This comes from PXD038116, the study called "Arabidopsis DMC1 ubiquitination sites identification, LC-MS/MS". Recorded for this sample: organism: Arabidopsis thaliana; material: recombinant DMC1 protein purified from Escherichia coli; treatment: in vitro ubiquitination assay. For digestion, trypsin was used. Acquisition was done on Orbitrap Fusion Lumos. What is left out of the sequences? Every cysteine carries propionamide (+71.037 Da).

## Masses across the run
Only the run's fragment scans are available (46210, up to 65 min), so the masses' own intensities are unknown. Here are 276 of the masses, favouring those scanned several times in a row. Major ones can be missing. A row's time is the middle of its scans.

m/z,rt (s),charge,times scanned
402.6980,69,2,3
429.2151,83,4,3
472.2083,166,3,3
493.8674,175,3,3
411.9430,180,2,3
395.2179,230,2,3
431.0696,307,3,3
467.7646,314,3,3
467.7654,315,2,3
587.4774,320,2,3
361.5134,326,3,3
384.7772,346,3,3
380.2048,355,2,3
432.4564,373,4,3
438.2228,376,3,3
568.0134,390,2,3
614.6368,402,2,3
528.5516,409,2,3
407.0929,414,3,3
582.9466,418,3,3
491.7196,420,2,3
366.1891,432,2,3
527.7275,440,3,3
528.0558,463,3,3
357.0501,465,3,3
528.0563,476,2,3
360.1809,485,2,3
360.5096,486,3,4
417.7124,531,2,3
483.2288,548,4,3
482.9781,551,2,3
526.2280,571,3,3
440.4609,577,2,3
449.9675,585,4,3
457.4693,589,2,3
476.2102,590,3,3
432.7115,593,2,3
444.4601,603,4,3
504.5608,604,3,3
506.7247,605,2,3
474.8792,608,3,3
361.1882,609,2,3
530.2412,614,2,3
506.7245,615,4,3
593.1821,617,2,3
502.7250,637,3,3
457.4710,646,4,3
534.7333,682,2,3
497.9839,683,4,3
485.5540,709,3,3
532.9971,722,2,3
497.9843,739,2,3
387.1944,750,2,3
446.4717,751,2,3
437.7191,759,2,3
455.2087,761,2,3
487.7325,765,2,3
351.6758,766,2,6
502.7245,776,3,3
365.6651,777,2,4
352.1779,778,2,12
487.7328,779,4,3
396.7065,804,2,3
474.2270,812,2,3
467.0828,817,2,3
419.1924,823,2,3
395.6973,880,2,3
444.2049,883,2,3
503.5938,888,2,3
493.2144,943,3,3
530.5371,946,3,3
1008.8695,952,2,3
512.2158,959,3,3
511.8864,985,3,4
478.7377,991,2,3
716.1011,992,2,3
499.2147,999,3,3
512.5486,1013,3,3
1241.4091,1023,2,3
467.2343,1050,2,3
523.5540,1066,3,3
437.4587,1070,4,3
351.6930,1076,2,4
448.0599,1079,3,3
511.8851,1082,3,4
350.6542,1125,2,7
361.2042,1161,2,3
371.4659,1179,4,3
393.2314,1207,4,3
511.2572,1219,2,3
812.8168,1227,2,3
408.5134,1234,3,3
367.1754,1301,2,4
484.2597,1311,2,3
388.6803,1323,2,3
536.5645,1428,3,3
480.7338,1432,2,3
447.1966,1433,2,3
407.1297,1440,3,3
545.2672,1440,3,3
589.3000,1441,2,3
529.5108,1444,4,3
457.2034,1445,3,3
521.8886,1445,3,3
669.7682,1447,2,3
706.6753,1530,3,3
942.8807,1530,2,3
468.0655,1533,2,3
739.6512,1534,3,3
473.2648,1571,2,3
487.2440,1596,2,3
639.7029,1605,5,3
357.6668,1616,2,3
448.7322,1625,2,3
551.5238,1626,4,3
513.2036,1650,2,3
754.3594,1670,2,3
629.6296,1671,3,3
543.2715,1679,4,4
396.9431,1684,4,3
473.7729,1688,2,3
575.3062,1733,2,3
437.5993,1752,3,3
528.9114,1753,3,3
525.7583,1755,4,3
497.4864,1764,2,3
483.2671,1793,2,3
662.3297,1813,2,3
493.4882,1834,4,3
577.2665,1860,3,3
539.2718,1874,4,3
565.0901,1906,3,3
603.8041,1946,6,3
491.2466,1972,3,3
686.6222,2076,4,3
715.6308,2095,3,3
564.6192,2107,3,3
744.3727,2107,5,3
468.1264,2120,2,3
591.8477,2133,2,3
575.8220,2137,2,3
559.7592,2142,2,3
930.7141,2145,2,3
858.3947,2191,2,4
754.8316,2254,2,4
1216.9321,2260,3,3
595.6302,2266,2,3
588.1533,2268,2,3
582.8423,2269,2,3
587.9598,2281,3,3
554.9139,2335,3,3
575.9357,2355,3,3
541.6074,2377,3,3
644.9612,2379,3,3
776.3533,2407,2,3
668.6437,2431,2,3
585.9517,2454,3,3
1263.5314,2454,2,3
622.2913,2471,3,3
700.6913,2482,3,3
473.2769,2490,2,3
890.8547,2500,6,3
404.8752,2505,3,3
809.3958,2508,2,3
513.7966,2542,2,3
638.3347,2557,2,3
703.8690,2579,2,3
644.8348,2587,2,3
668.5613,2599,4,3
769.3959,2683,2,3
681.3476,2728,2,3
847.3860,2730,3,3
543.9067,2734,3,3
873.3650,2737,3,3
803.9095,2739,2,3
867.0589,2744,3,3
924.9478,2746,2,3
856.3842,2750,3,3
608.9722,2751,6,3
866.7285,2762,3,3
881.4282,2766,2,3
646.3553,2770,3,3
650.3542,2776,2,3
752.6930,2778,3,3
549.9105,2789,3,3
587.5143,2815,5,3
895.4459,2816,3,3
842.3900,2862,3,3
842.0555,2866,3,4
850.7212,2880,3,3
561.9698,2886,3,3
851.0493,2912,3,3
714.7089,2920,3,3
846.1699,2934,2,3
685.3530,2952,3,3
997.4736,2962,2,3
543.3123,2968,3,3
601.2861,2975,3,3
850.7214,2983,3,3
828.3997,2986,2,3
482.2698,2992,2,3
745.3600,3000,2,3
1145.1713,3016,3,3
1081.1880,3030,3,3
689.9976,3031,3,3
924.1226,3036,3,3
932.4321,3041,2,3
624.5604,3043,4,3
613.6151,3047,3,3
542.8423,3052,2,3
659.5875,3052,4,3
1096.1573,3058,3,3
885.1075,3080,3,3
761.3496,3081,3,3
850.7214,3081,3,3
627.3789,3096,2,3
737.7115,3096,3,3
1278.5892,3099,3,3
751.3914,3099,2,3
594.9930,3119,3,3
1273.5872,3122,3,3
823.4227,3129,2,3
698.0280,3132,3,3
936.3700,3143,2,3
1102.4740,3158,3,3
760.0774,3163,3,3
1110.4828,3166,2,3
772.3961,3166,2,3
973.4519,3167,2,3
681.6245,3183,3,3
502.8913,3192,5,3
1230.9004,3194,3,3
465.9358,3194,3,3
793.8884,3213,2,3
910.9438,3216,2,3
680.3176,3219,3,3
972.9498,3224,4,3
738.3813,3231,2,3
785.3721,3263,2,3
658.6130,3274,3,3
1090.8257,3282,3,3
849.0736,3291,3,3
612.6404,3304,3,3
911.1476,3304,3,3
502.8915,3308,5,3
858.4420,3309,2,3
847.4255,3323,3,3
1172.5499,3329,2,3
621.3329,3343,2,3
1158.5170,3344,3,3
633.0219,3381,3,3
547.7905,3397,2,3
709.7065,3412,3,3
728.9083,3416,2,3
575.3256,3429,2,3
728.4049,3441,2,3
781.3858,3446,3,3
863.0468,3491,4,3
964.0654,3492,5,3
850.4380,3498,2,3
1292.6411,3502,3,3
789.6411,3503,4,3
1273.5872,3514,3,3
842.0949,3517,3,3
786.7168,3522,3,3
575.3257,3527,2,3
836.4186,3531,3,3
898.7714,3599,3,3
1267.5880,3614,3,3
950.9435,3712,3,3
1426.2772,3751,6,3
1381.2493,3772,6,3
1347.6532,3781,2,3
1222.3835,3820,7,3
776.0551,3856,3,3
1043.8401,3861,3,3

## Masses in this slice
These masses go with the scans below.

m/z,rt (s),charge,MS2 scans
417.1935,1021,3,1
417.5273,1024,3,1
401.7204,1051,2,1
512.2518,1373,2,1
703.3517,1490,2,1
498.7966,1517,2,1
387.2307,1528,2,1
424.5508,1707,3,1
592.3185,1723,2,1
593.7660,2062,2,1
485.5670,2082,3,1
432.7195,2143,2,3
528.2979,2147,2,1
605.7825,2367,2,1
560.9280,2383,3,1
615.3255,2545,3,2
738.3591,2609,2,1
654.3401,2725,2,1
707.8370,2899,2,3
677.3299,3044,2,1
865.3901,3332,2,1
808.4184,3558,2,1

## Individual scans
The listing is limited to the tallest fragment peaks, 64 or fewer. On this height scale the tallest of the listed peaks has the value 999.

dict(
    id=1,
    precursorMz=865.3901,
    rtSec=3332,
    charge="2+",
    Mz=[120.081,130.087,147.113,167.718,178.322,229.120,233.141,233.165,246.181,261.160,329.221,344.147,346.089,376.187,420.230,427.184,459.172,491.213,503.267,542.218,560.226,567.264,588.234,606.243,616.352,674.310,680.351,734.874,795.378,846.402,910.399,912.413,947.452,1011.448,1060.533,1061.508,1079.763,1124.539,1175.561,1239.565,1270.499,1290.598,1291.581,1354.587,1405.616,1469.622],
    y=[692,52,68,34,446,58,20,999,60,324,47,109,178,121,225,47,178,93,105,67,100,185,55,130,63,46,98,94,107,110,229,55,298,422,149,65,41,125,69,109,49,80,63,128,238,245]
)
Interpretation: FLDDDLTDDIM(+15.99)CVK (99%)
Ions assigned: 233.165: a2, 120.081: Imm-F, 1011.448: y8, 261.160: b2, 947.452: y8-CH4SO, 1469.622: y12, 1405.616: y12-CH4SO, 910.399: y7, 420.230: y3, 567.264: y4, 346.089: internal DDD, 459.172: internal LDDD, 1060.533: y9-CH4SO, 606.243: b5, 1354.587: y11, 1124.539: y9, 376.187: b3, 846.402: y7-CH4SO, 1239.565: y10, 344.147: internal LDD, 795.378: y6, 503.267: y4-CH4SO, 680.351: y5, 491.213: b4, 1290.598: y11-CH4SO, 1175.561: y10-CH4SO, 147.113: y1, 616.352: y5-CH4SO, 246.181: y2, 229.120: internal LD, 588.234: b5-H2O, 130.087: y1-NH3

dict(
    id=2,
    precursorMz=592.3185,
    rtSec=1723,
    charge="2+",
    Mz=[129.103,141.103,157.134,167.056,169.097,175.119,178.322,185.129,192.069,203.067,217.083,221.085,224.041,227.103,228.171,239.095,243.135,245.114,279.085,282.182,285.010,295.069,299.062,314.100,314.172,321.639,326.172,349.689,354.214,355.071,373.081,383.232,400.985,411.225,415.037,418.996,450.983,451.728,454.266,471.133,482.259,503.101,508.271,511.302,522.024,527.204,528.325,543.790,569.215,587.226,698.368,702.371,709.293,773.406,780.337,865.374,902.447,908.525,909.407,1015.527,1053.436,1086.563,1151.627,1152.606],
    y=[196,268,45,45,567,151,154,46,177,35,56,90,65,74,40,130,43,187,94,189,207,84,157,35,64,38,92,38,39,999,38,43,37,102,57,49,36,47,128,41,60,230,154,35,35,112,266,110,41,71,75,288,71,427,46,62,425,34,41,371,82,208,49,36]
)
Interpretation: PALEACPQKR (99%)
Ions assigned: 169.097: b2, 773.406: y6, 902.447: y7, 1015.527: y8, 702.371: y5, 141.103: a2, 528.325: y4, 1086.563: y9, 282.182: b3, 508.271: y8²⁺, 175.119: y1, 454.266: a5, 543.790: y9²⁺, 411.225: b4, 314.172: internal ALE, 482.259: b5, 451.728: y7²⁺, 185.129: internal AL, 157.134: internal AL-CO, 243.135: internal LE, 354.214: internal PQK, 511.302: y4-NH3

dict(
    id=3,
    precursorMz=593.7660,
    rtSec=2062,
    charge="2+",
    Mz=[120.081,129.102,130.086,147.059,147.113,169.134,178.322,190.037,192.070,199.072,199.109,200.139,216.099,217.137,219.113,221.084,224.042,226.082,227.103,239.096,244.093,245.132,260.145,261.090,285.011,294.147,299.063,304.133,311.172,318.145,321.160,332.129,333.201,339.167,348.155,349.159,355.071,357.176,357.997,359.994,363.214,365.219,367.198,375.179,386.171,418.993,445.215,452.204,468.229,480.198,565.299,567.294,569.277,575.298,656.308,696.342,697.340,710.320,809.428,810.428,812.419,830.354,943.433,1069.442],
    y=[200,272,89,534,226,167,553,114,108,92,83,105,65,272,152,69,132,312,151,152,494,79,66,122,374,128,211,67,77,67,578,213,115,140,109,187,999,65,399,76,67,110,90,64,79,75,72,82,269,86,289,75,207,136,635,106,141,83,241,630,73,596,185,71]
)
Interpretation: ENLCSTFCK (99%)
Ions assigned: 656.308: y5, 830.354: y6, 321.160: y2, 244.093: b2, 226.082: b2-H2O, 129.102: y1-H2O, 468.229: y3, 147.113: y1, 569.277: y4, 120.081: Imm-F, 943.433: y7, 339.167: b3-H2O, 130.086: y1-NH3, 304.133: y2-NH3, 216.099: a2, 357.176: b3

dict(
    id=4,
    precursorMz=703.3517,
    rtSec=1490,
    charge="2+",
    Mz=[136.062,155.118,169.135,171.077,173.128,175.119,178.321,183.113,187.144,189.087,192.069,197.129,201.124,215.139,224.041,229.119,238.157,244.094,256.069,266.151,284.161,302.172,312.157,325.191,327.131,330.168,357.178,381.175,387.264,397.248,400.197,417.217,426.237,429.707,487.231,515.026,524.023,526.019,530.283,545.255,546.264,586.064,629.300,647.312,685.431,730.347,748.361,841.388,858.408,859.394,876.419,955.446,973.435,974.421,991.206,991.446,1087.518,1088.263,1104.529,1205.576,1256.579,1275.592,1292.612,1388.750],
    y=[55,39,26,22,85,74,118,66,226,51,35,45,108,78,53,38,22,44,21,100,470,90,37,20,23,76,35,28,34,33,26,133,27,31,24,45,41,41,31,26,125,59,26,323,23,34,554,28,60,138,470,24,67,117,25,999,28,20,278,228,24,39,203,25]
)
Interpretation: ISTLDQTTENQR (99%)
Ions assigned: 991.446: y8, 748.361: y6, 284.161: b3-H2O, 876.419: y7, 647.312: y5, 1104.529: y9, 1205.576: y10, 187.144: internal TL-CO, 1292.612: y11, 859.394: y7-NH3, 417.217: y3, 546.264: y4, 974.421: y8-NH3, 201.124: b2, 302.172: b3, 173.128: a2, 215.139: internal TL, 330.168: internal TLD, 175.119: y1, 973.435: y8-H2O, 183.113: b2-H2O, 858.408: y7-H2O, 189.087: internal ST, 197.129: internal TL-H2O, 244.094: internal DQ, 1275.592: y11-NH3, 229.119: internal LD, 312.157: internal TLD-H2O, 357.178: internal LDQ, 730.347: y6-H2O, 397.248: b4-H2O, 530.283: b5, 429.707: y7-H2O²⁺, 400.197: y3-NH3, 629.300: y5-H2O, 171.077: internal ST-H2O

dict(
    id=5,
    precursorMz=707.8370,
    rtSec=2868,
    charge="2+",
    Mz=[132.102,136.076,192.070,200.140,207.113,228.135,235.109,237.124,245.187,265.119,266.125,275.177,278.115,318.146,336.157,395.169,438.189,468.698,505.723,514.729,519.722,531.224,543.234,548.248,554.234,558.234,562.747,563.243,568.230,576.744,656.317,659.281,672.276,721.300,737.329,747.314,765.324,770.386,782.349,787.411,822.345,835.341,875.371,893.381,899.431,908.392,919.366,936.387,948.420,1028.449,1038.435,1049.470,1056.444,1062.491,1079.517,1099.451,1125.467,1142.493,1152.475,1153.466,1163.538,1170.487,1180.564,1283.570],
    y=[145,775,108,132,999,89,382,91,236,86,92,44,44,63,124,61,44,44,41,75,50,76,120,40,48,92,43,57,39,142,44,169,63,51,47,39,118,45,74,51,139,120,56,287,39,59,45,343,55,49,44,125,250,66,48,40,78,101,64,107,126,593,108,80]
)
Interpretation: AYTYEHQYNLL (99%)
Ions assigned: 207.113: a2, 136.076: Imm-Y, 1170.487: b9, 235.109: b2, 893.381: b7, 1056.444: b8, 245.187: y2, 132.102: y1, 576.744: b9-H2O²⁺, 200.140: internal NL-CO, 1163.538: y9-NH3, 336.157: b3, 543.234: internal HQYN, 765.324: b6, 1180.564: y9, 1153.466: b9-NH3, 1142.493: a9, 558.234: internal YEHQ, 266.125: internal HQ, 237.124: internal YT-CO, 228.135: internal NL, 265.119: internal YT, 1283.570: b10, 531.224: internal TYEH, 1062.491: y8-NH3, 1152.475: b9-H2O, 318.146: b3-H2O, 395.169: internal EHQ, 875.371: b7-H2O, 787.411: y6, 519.722: b8-H2O²⁺, 1028.449: a8, 1079.517: y8, 737.329: a6, 770.386: y6-NH3, 1038.435: b8-H2O, 278.115: internal YN, 438.189: b7-H2O²⁺, 899.431: y7-NH3, 747.314: b6-H2O

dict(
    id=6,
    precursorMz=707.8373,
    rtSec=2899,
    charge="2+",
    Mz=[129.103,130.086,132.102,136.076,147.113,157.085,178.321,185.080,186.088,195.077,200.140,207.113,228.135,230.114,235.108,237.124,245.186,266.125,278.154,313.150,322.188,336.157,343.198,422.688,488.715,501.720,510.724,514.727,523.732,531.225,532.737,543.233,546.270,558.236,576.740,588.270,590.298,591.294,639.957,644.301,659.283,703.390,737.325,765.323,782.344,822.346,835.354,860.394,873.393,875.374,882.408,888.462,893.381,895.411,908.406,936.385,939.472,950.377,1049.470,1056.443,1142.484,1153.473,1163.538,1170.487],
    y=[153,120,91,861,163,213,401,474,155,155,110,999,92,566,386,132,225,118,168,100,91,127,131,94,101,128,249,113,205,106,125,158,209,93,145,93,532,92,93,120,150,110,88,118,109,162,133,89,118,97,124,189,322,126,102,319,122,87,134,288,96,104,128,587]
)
Same precursor as scan 5. The peaks in common include scan 5's b2, b3, b6, b7, b8, b9, y1 and y2.
Interpretation: AYTYEHQYNLL (99%)
Ions assigned: 207.113: a2, 136.076: Imm-Y, 1170.487: b9, 235.108: b2, 893.381: b7, 1056.443: b8, 245.186: y2, 543.233: internal HQYN, 576.740: b9-H2O²⁺, 1163.538: y9-NH3, 336.157: b3, 765.323: b6, 875.374: b7-H2O, 132.102: y1, 737.325: a6

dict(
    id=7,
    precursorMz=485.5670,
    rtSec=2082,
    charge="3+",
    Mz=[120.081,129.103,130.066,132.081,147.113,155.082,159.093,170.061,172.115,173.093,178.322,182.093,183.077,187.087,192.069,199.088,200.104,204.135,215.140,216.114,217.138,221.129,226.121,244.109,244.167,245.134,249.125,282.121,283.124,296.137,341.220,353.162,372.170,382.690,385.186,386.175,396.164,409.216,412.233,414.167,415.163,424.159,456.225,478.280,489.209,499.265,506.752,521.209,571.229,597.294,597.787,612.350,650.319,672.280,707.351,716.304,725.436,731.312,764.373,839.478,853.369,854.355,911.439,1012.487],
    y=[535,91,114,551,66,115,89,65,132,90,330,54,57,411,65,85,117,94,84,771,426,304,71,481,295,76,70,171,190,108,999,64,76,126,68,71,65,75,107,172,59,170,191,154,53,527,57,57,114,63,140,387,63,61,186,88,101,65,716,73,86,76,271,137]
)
Interpretation: GWQATFGGGDHPPK (99%)
Ions assigned: 341.220: y3, 216.114: a2, 764.373: y8, 120.081: Imm-F, 244.109: b2, 221.129: internal TF-CO, 244.167: y2, 911.439: y9, 456.225: y9²⁺, 707.351: y7, 478.280: y4, 597.787: y12-NH3²⁺, 1012.487: y10, 382.690: y8²⁺, 200.104: internal QA, 155.082: internal AT-H2O, 129.103: y1-H2O, 173.093: internal AT, 159.093: Imm-W, 372.170: b3, 249.125: internal TF, 147.113: y1, 731.312: b7-NH3, 597.294: y12-H2O²⁺, 506.752: y10²⁺

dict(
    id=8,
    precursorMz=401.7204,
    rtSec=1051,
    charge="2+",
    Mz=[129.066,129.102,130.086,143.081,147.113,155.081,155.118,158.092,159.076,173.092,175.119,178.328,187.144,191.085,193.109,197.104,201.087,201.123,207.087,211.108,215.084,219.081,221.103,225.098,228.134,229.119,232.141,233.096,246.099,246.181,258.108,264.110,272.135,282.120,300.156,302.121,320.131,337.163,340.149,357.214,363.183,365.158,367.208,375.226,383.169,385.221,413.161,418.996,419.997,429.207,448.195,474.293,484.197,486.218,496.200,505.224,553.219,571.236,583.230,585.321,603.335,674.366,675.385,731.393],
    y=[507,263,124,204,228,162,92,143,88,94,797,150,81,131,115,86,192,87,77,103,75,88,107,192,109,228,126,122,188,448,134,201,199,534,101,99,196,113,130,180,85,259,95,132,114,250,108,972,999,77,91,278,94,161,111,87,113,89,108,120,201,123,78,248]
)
Interpretation: AGAEVEVK (99%)
Ions assigned: 129.066: b2, 246.181: y2, 474.293: y4, 129.102: y1-H2O, 731.393: y7, 147.113: y1, 603.335: y5, 357.214: y3-H2O, 258.108: internal GAE, 375.226: y3, 130.086: y1-NH3, 674.366: y6, 585.321: y5-H2O, 300.156: internal AEV

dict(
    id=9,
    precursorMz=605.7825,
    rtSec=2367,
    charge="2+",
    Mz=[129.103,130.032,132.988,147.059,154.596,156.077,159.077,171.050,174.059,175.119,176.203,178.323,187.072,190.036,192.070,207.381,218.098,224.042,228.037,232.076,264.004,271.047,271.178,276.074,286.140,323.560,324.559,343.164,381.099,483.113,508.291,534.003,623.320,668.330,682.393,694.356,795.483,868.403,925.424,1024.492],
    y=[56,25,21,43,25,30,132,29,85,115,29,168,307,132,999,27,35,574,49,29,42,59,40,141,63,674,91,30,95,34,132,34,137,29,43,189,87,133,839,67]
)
Interpretation: DAVGCADSFVR (99%)
Ions assigned: 925.424: y8, 187.072: b2, 694.356: y6, 623.320: y5, 868.403: y7, 508.291: y4, 159.077: a2, 175.119: y1, 1024.492: y9, 286.140: b3, 343.164: b4

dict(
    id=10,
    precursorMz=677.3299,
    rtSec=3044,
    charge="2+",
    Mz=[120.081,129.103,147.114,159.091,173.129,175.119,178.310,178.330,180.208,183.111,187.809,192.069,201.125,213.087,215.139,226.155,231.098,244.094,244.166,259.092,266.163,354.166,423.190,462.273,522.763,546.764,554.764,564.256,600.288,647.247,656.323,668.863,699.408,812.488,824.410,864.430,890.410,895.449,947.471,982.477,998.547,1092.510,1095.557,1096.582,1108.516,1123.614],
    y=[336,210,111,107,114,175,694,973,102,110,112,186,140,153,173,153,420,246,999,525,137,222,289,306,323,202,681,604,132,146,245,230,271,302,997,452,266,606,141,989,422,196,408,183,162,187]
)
Interpretation: EELSAFLSQCR (99%)
Ions assigned: 824.410: y6, 982.477: y8, 895.449: y7, 564.256: y4, 259.092: b2, 231.098: a2, 1095.557: y9, 120.081: Imm-F, 354.166: b3-H2O, 175.119: y1

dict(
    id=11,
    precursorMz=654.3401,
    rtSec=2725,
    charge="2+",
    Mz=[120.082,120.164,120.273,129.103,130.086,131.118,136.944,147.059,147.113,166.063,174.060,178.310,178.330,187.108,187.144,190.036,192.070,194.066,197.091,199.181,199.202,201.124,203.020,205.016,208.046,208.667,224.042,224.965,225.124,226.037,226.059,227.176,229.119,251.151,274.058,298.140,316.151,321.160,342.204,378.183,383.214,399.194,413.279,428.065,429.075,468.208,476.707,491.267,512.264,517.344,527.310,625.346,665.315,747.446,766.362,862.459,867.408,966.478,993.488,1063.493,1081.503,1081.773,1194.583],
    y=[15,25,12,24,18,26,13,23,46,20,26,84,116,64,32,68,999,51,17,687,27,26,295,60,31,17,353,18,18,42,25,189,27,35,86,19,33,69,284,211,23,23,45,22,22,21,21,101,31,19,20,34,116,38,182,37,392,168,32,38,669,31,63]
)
Interpretation: LIDVTTCIGCK (99%)
Ions assigned: 199.181: a2, 1081.503: y9, 867.408: y7, 342.204: b3, 378.183: y3, 227.176: b2, 766.362: y6, 966.478: y8, 665.315: y5, 491.267: y4, 321.160: y2, 1194.583: y10, 147.113: y1, 1063.493: y9-H2O, 316.151: internal DVT, 229.119: internal ID, 201.124: internal VT, 129.103: y1-H2O, 298.140: internal DVT-H2O, 130.086: y1-NH3

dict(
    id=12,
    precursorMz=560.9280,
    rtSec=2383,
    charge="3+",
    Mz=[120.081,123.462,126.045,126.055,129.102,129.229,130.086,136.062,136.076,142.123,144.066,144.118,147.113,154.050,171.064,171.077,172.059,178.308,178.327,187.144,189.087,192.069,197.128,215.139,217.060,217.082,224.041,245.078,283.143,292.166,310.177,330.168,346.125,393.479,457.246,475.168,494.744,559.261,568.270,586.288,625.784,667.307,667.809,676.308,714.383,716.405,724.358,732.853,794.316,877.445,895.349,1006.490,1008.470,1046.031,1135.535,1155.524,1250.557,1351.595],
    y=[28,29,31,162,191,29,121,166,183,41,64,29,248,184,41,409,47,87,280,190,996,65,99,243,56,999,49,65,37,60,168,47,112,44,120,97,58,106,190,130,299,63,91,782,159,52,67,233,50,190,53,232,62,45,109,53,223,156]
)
Interpretation: SEITDEEYKEFYK (99%)
Ions assigned: 217.082: b2, 189.087: a2, 676.308: y10²⁺, 625.784: y9²⁺, 147.113: y1, 215.139: internal IT, 732.853: y11²⁺, 1006.490: y7, 1250.557: y9, 129.102: y1-H2O, 187.144: internal IT-CO, 568.270: y8²⁺, 877.445: y6, 136.076: Imm-Y, 310.177: y2, 714.383: y5, 1351.595: y10, 586.288: y4, 130.086: y1-NH3, 457.246: y3, 346.125: internal TDE, 1135.535: y8, 559.261: y8-H2O²⁺, 197.128: internal IT-H2O, 475.168: internal TDEE, 667.809: y10-H2O²⁺ M+1, 245.078: internal DE, 667.307: y10-H2O²⁺, 292.166: y2-H2O, 494.744: y7-H2O²⁺, 330.168: b3, 120.081: Imm-F

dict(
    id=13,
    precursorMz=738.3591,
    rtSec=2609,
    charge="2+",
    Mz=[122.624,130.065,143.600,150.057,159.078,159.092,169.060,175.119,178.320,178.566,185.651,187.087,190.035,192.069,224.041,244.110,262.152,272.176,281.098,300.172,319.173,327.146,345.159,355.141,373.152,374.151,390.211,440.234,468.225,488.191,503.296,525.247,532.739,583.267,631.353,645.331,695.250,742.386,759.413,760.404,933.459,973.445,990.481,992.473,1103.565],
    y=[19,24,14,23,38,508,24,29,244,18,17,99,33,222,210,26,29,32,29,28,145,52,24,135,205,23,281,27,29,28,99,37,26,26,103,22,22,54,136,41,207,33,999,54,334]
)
Interpretation: EGWLGCQQIAGSR (99%)
Ions assigned: 990.481: y9, 159.092: Imm-W, 1103.565: y10, 390.211: y4, 933.459: y8, 373.152: b3, 319.173: y3, 759.413: y7, 355.141: b3-H2O, 631.353: y6, 503.296: y5, 742.386: y7-NH3, 159.078: a2, 525.247: b5-H2O, 272.176: internal WL-CO, 262.152: y2, 468.225: b4-H2O, 175.119: y1, 488.191: internal GCQQ, 300.172: internal WL, 244.110: internal GW, 345.159: a3, 169.060: b2-H2O, 645.331: y11²⁺

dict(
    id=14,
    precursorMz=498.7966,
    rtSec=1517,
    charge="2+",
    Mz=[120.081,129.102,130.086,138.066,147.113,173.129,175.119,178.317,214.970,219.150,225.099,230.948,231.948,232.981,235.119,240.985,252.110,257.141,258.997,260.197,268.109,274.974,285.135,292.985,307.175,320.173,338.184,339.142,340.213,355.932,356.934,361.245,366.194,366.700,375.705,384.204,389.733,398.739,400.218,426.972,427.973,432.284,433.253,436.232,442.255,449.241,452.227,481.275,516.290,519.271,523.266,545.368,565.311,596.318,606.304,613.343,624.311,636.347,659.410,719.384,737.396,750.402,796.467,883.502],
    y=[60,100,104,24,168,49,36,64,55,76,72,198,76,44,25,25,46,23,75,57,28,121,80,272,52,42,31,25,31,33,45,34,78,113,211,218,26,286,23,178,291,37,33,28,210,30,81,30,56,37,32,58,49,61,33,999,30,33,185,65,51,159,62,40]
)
Interpretation: LSHNIATLK (99%)
Ions assigned: 398.739: y7²⁺, 442.255: y8²⁺, 659.410: y6, 147.113: y1, 130.086: y1-NH3, 129.102: y1-H2O, 452.227: b4, 719.384: b7-H2O, 796.467: y7, 545.368: y5, 260.197: y2, 737.396: b7, 565.311: b5, 173.129: a2, 320.173: b3-H2O, 883.502: y8, 432.284: y4, 361.245: y3, 433.253: y8-H2O²⁺, 636.347: b6, 338.184: b3, 436.232: internal HNIA, 389.733: y7-H2O²⁺, 339.142: internal SHN, 400.218: internal NIAT

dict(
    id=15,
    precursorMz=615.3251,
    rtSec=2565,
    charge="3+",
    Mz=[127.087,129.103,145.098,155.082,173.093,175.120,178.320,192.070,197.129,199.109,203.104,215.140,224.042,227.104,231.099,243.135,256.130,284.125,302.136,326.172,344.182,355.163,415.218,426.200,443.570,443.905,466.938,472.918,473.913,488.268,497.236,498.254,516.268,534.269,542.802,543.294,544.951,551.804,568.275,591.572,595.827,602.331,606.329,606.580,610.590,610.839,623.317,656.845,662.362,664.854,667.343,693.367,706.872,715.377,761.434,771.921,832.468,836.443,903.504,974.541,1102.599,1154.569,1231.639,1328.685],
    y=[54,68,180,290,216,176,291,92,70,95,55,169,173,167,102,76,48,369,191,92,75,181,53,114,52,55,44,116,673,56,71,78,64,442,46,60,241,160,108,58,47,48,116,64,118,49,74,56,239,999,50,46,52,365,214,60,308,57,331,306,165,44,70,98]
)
Interpretation: ATELTPEQAAAVKPFDR (99%)
Ions assigned: 664.854: y12²⁺, 534.269: y4, 284.125: b3-H2O, 715.377: y13²⁺, 903.504: y8, 832.468: y7, 974.541: y9, 155.082: b2-H2O, 662.362: y5, 173.093: b2, 761.434: y6, 302.136: b3, 355.163: internal PEQ, 145.098: a2, 175.120: y1, 215.140: internal LT, 227.104: internal PE, 1102.599: y10, 551.804: y10²⁺, 426.200: internal PEQA, 568.275: internal PEQAAA, 231.099: internal TE, 1328.685: y12, 199.109: internal TP, 326.172: internal TEL-H2O, 498.254: b5-H2O, 243.135: internal EL, 344.182: internal TEL, 497.236: internal PEQAA, 1231.639: y11, 197.129: internal LT-H2O, 516.268: b5, 543.294: y10-NH3²⁺, 771.921: y14²⁺, 836.443: y15²⁺, 203.104: internal TE-CO, 415.218: b4, 706.872: y13-NH3²⁺, 542.802: y10-H2O²⁺

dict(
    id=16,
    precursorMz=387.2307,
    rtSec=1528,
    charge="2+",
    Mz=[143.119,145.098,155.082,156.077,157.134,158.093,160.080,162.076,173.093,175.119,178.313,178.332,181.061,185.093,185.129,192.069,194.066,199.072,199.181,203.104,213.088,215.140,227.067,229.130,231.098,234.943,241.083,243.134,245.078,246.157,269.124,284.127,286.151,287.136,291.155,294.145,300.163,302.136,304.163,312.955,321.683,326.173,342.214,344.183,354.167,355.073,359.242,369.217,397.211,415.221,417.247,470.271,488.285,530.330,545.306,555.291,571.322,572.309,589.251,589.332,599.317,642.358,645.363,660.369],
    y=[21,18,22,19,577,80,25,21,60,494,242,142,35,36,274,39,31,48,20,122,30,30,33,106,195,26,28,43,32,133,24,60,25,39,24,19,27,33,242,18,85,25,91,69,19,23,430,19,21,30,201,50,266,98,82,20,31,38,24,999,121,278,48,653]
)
Interpretation: LATELAR (95%)
Ions assigned: 589.332: y5, 660.369: y6, 157.134: a2, 175.119: y1, 359.242: y3, 642.358: y6-H2O, 185.129: b2, 488.285: y4, 231.098: internal TE, 246.157: y2, 203.104: internal TE-CO, 229.130: y2-NH3, 342.214: y3-NH3, 321.683: y6-H2O²⁺, 158.093: y1-NH3, 344.183: internal TEL, 284.127: internal ATE-H2O, 173.093: internal AT, 470.271: y4-H2O, 243.134: internal EL, 572.309: y5-NH3, 302.136: internal ATE, 571.322: y5-H2O, 213.088: internal TE-H2O, 415.221: b4, 215.140: internal EL-CO, 326.173: internal TEL-H2O, 155.082: internal AT-H2O, 397.211: b4-H2O, 145.098: internal AT-CO

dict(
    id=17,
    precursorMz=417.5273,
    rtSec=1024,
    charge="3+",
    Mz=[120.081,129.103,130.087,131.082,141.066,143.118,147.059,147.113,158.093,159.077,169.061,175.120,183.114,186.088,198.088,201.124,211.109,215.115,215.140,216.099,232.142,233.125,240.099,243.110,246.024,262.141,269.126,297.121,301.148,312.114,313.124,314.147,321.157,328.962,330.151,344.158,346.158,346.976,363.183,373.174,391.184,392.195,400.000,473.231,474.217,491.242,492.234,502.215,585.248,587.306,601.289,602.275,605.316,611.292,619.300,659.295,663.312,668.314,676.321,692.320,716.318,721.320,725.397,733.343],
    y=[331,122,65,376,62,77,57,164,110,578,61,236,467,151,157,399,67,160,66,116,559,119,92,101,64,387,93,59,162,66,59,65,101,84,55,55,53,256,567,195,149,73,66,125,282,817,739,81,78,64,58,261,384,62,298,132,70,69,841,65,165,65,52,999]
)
Interpretation: FCHVYHACK selected as M+1 (65%); else anything else (35%)
Ions assigned: 120.081: Imm-F, 147.113: y1, 129.103: y1-H2O, 321.157: y2, 392.195: y3, 721.320: b5, 130.087: y1-NH3, 692.320: y5

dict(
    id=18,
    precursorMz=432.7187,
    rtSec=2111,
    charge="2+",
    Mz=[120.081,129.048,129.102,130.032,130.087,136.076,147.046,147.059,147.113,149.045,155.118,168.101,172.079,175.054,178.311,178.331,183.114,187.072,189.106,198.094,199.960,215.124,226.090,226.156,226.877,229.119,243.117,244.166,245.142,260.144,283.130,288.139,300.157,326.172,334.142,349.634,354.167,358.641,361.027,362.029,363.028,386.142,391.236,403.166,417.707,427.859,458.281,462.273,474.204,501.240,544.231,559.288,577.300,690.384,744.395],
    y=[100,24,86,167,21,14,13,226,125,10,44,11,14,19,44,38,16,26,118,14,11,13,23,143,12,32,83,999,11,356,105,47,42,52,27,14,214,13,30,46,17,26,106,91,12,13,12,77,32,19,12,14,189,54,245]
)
Interpretation: CLDAFPK (99%)
Ions assigned: 244.166: y2, 260.144: a2, 147.059: a1, 577.300: y5, 226.156: y2-H2O, 147.113: y1, 391.236: y3, 120.081: Imm-F, 403.166: b3, 129.102: y1-H2O, 462.273: y4, 690.384: y6, 288.139: b2, 300.157: internal LDA, 474.204: b4, 229.119: internal LD, 334.142: internal DAF, 187.072: internal DA, 130.087: y1-NH3, 559.288: y5-H2O

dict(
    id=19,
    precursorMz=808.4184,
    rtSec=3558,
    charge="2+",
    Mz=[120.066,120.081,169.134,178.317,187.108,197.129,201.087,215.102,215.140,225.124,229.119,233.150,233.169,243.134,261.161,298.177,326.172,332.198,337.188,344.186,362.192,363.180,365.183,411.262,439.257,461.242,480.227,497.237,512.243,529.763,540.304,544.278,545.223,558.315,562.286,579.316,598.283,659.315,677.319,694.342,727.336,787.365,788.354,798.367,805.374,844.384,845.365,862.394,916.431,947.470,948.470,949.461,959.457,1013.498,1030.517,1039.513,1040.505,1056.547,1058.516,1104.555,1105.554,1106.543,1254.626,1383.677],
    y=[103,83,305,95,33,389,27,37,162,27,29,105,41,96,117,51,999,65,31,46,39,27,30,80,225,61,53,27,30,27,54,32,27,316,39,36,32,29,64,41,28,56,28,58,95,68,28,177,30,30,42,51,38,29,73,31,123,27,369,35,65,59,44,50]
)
Interpretation: FLAETDQGPVPVEIT (99%)
Ions assigned: 326.172: internal PVE, 197.129: internal PV, 1058.516: b10, 558.315: y5, 169.134: internal PV-CO, 439.257: internal PVEI, 862.394: b8, 215.140: y2-H2O, 1040.505: b10-H2O, 261.161: b2, 233.150: y2, 120.066: y1, 243.134: internal EI, 805.374: b7, 120.081: Imm-F, 1030.517: a10, 844.384: b8-H2O, 332.198: b3, 677.319: b6, 461.242: b4, 787.365: b7-H2O, 540.304: y5-H2O, 1383.677: b13, 344.186: y3-H2O, 1254.626: b12, 233.169: a2, 362.192: y3, 562.286: b5, 959.457: b9, 544.278: b5-H2O, 229.119: internal VE, 788.354: b7-NH3, 845.365: b8-NH3, 225.124: internal EI-H2O, 201.087: internal AE

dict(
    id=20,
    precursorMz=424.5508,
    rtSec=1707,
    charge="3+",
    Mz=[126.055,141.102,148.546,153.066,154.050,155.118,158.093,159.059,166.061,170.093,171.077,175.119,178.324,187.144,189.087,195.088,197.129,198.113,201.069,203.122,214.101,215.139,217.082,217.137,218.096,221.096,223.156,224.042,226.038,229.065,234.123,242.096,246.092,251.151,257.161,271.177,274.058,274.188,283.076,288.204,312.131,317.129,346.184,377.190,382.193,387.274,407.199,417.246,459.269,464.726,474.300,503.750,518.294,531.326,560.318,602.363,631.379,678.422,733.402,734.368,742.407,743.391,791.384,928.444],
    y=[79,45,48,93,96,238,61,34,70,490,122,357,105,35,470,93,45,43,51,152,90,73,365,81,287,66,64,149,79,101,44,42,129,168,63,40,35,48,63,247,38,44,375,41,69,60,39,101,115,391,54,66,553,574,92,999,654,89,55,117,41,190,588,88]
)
Interpretation: VMLHGCTIGNR (99%)
Ions assigned: 791.384: y7, 464.726: y8²⁺, 346.184: y3, 175.119: y1, 203.122: a2, 734.368: y6, 459.269: y4, 560.318: y5, 928.444: y8, 382.193: internal MLH, 158.093: y1-NH3

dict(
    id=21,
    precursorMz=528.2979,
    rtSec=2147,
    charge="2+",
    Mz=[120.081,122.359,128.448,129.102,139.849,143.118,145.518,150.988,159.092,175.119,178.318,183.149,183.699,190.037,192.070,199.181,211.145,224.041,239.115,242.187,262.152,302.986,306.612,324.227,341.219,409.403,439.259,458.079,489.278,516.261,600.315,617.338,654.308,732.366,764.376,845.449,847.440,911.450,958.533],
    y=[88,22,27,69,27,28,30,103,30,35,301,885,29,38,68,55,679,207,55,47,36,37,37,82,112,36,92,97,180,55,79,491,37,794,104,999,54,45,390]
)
Interpretation: PLIDQGGLSR (99%)
Ions assigned: 845.449: y8, 183.149: a2, 732.366: y7, 211.145: b2, 617.338: y6, 958.533: y9, 489.278: y5, 439.259: b4, 324.227: b3, 600.315: y6-NH3, 262.152: y2, 175.119: y1

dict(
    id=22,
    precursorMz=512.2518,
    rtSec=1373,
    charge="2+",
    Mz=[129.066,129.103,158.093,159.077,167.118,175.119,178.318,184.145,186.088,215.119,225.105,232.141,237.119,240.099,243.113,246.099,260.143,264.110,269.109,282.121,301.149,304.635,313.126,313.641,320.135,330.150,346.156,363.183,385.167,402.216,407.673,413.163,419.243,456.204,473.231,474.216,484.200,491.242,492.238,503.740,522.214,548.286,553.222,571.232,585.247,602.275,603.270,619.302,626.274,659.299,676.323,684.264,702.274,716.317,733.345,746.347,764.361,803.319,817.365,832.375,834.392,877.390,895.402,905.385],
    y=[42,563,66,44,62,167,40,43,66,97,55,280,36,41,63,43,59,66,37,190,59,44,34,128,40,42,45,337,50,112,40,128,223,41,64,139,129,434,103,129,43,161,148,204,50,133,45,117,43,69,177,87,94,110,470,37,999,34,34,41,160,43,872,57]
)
Interpretation: KMSEEPFR (99%)
Ions assigned: 764.361: y6, 895.402: y7, 419.243: y3, 175.119: y1, 548.286: y4, 503.740: parent-NH3²⁺, 402.216: y3-NH3, 158.093: y1-NH3, 260.143: b2, 877.390: y7-H2O, 330.150: b3-NH3, 746.347: y6-H2O

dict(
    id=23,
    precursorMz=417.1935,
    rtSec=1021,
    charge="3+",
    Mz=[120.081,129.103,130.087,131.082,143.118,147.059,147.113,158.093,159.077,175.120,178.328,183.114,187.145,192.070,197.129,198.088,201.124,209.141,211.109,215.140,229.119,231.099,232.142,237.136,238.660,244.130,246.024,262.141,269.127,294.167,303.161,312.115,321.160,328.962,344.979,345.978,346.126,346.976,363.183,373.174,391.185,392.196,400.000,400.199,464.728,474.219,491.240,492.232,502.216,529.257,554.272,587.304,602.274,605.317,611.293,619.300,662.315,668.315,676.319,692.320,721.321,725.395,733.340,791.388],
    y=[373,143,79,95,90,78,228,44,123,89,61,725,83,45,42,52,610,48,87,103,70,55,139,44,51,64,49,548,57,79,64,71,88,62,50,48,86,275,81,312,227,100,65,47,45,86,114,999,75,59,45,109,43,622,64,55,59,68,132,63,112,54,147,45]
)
Interpretation: FCHVYHACK (90%)
Ions assigned: 120.081: Imm-F, 147.113: y1, 129.103: y1-H2O, 721.321: b5, 392.196: y3, 321.160: y2, 130.087: y1-NH3, 692.320: y5, 529.257: y4, 791.388: y6, 464.728: y7²⁺

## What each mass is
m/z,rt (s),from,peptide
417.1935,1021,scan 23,FCHVYHACK
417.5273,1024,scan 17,FCHVYHACK selected as M+1 (uncertain)
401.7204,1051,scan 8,AGAEVEVK
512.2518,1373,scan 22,KMSEEPFR
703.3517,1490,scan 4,ISTLDQTTENQR
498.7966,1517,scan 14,LSHNIATLK
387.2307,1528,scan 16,LATELAR
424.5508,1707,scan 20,VMLHGCTIGNR
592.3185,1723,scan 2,PALEACPQKR
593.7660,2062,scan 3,ENLCSTFCK
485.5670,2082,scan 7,GWQATFGGGDHPPK
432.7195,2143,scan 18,CLDAFPK
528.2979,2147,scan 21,PLIDQGGLSR
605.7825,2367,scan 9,DAVGCADSFVR
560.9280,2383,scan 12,SEITDEEYKEFYK
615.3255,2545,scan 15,ATELTPEQAAAVKPFDR
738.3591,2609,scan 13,EGWLGCQQIAGSR
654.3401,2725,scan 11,LIDVTTCIGCK
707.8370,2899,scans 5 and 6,AYTYEHQYNLL
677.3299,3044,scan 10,EELSAFLSQCR
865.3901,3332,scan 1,FLDDDLTDDIM(+15.99)CVK
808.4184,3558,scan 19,FLAETDQGPVPVEIT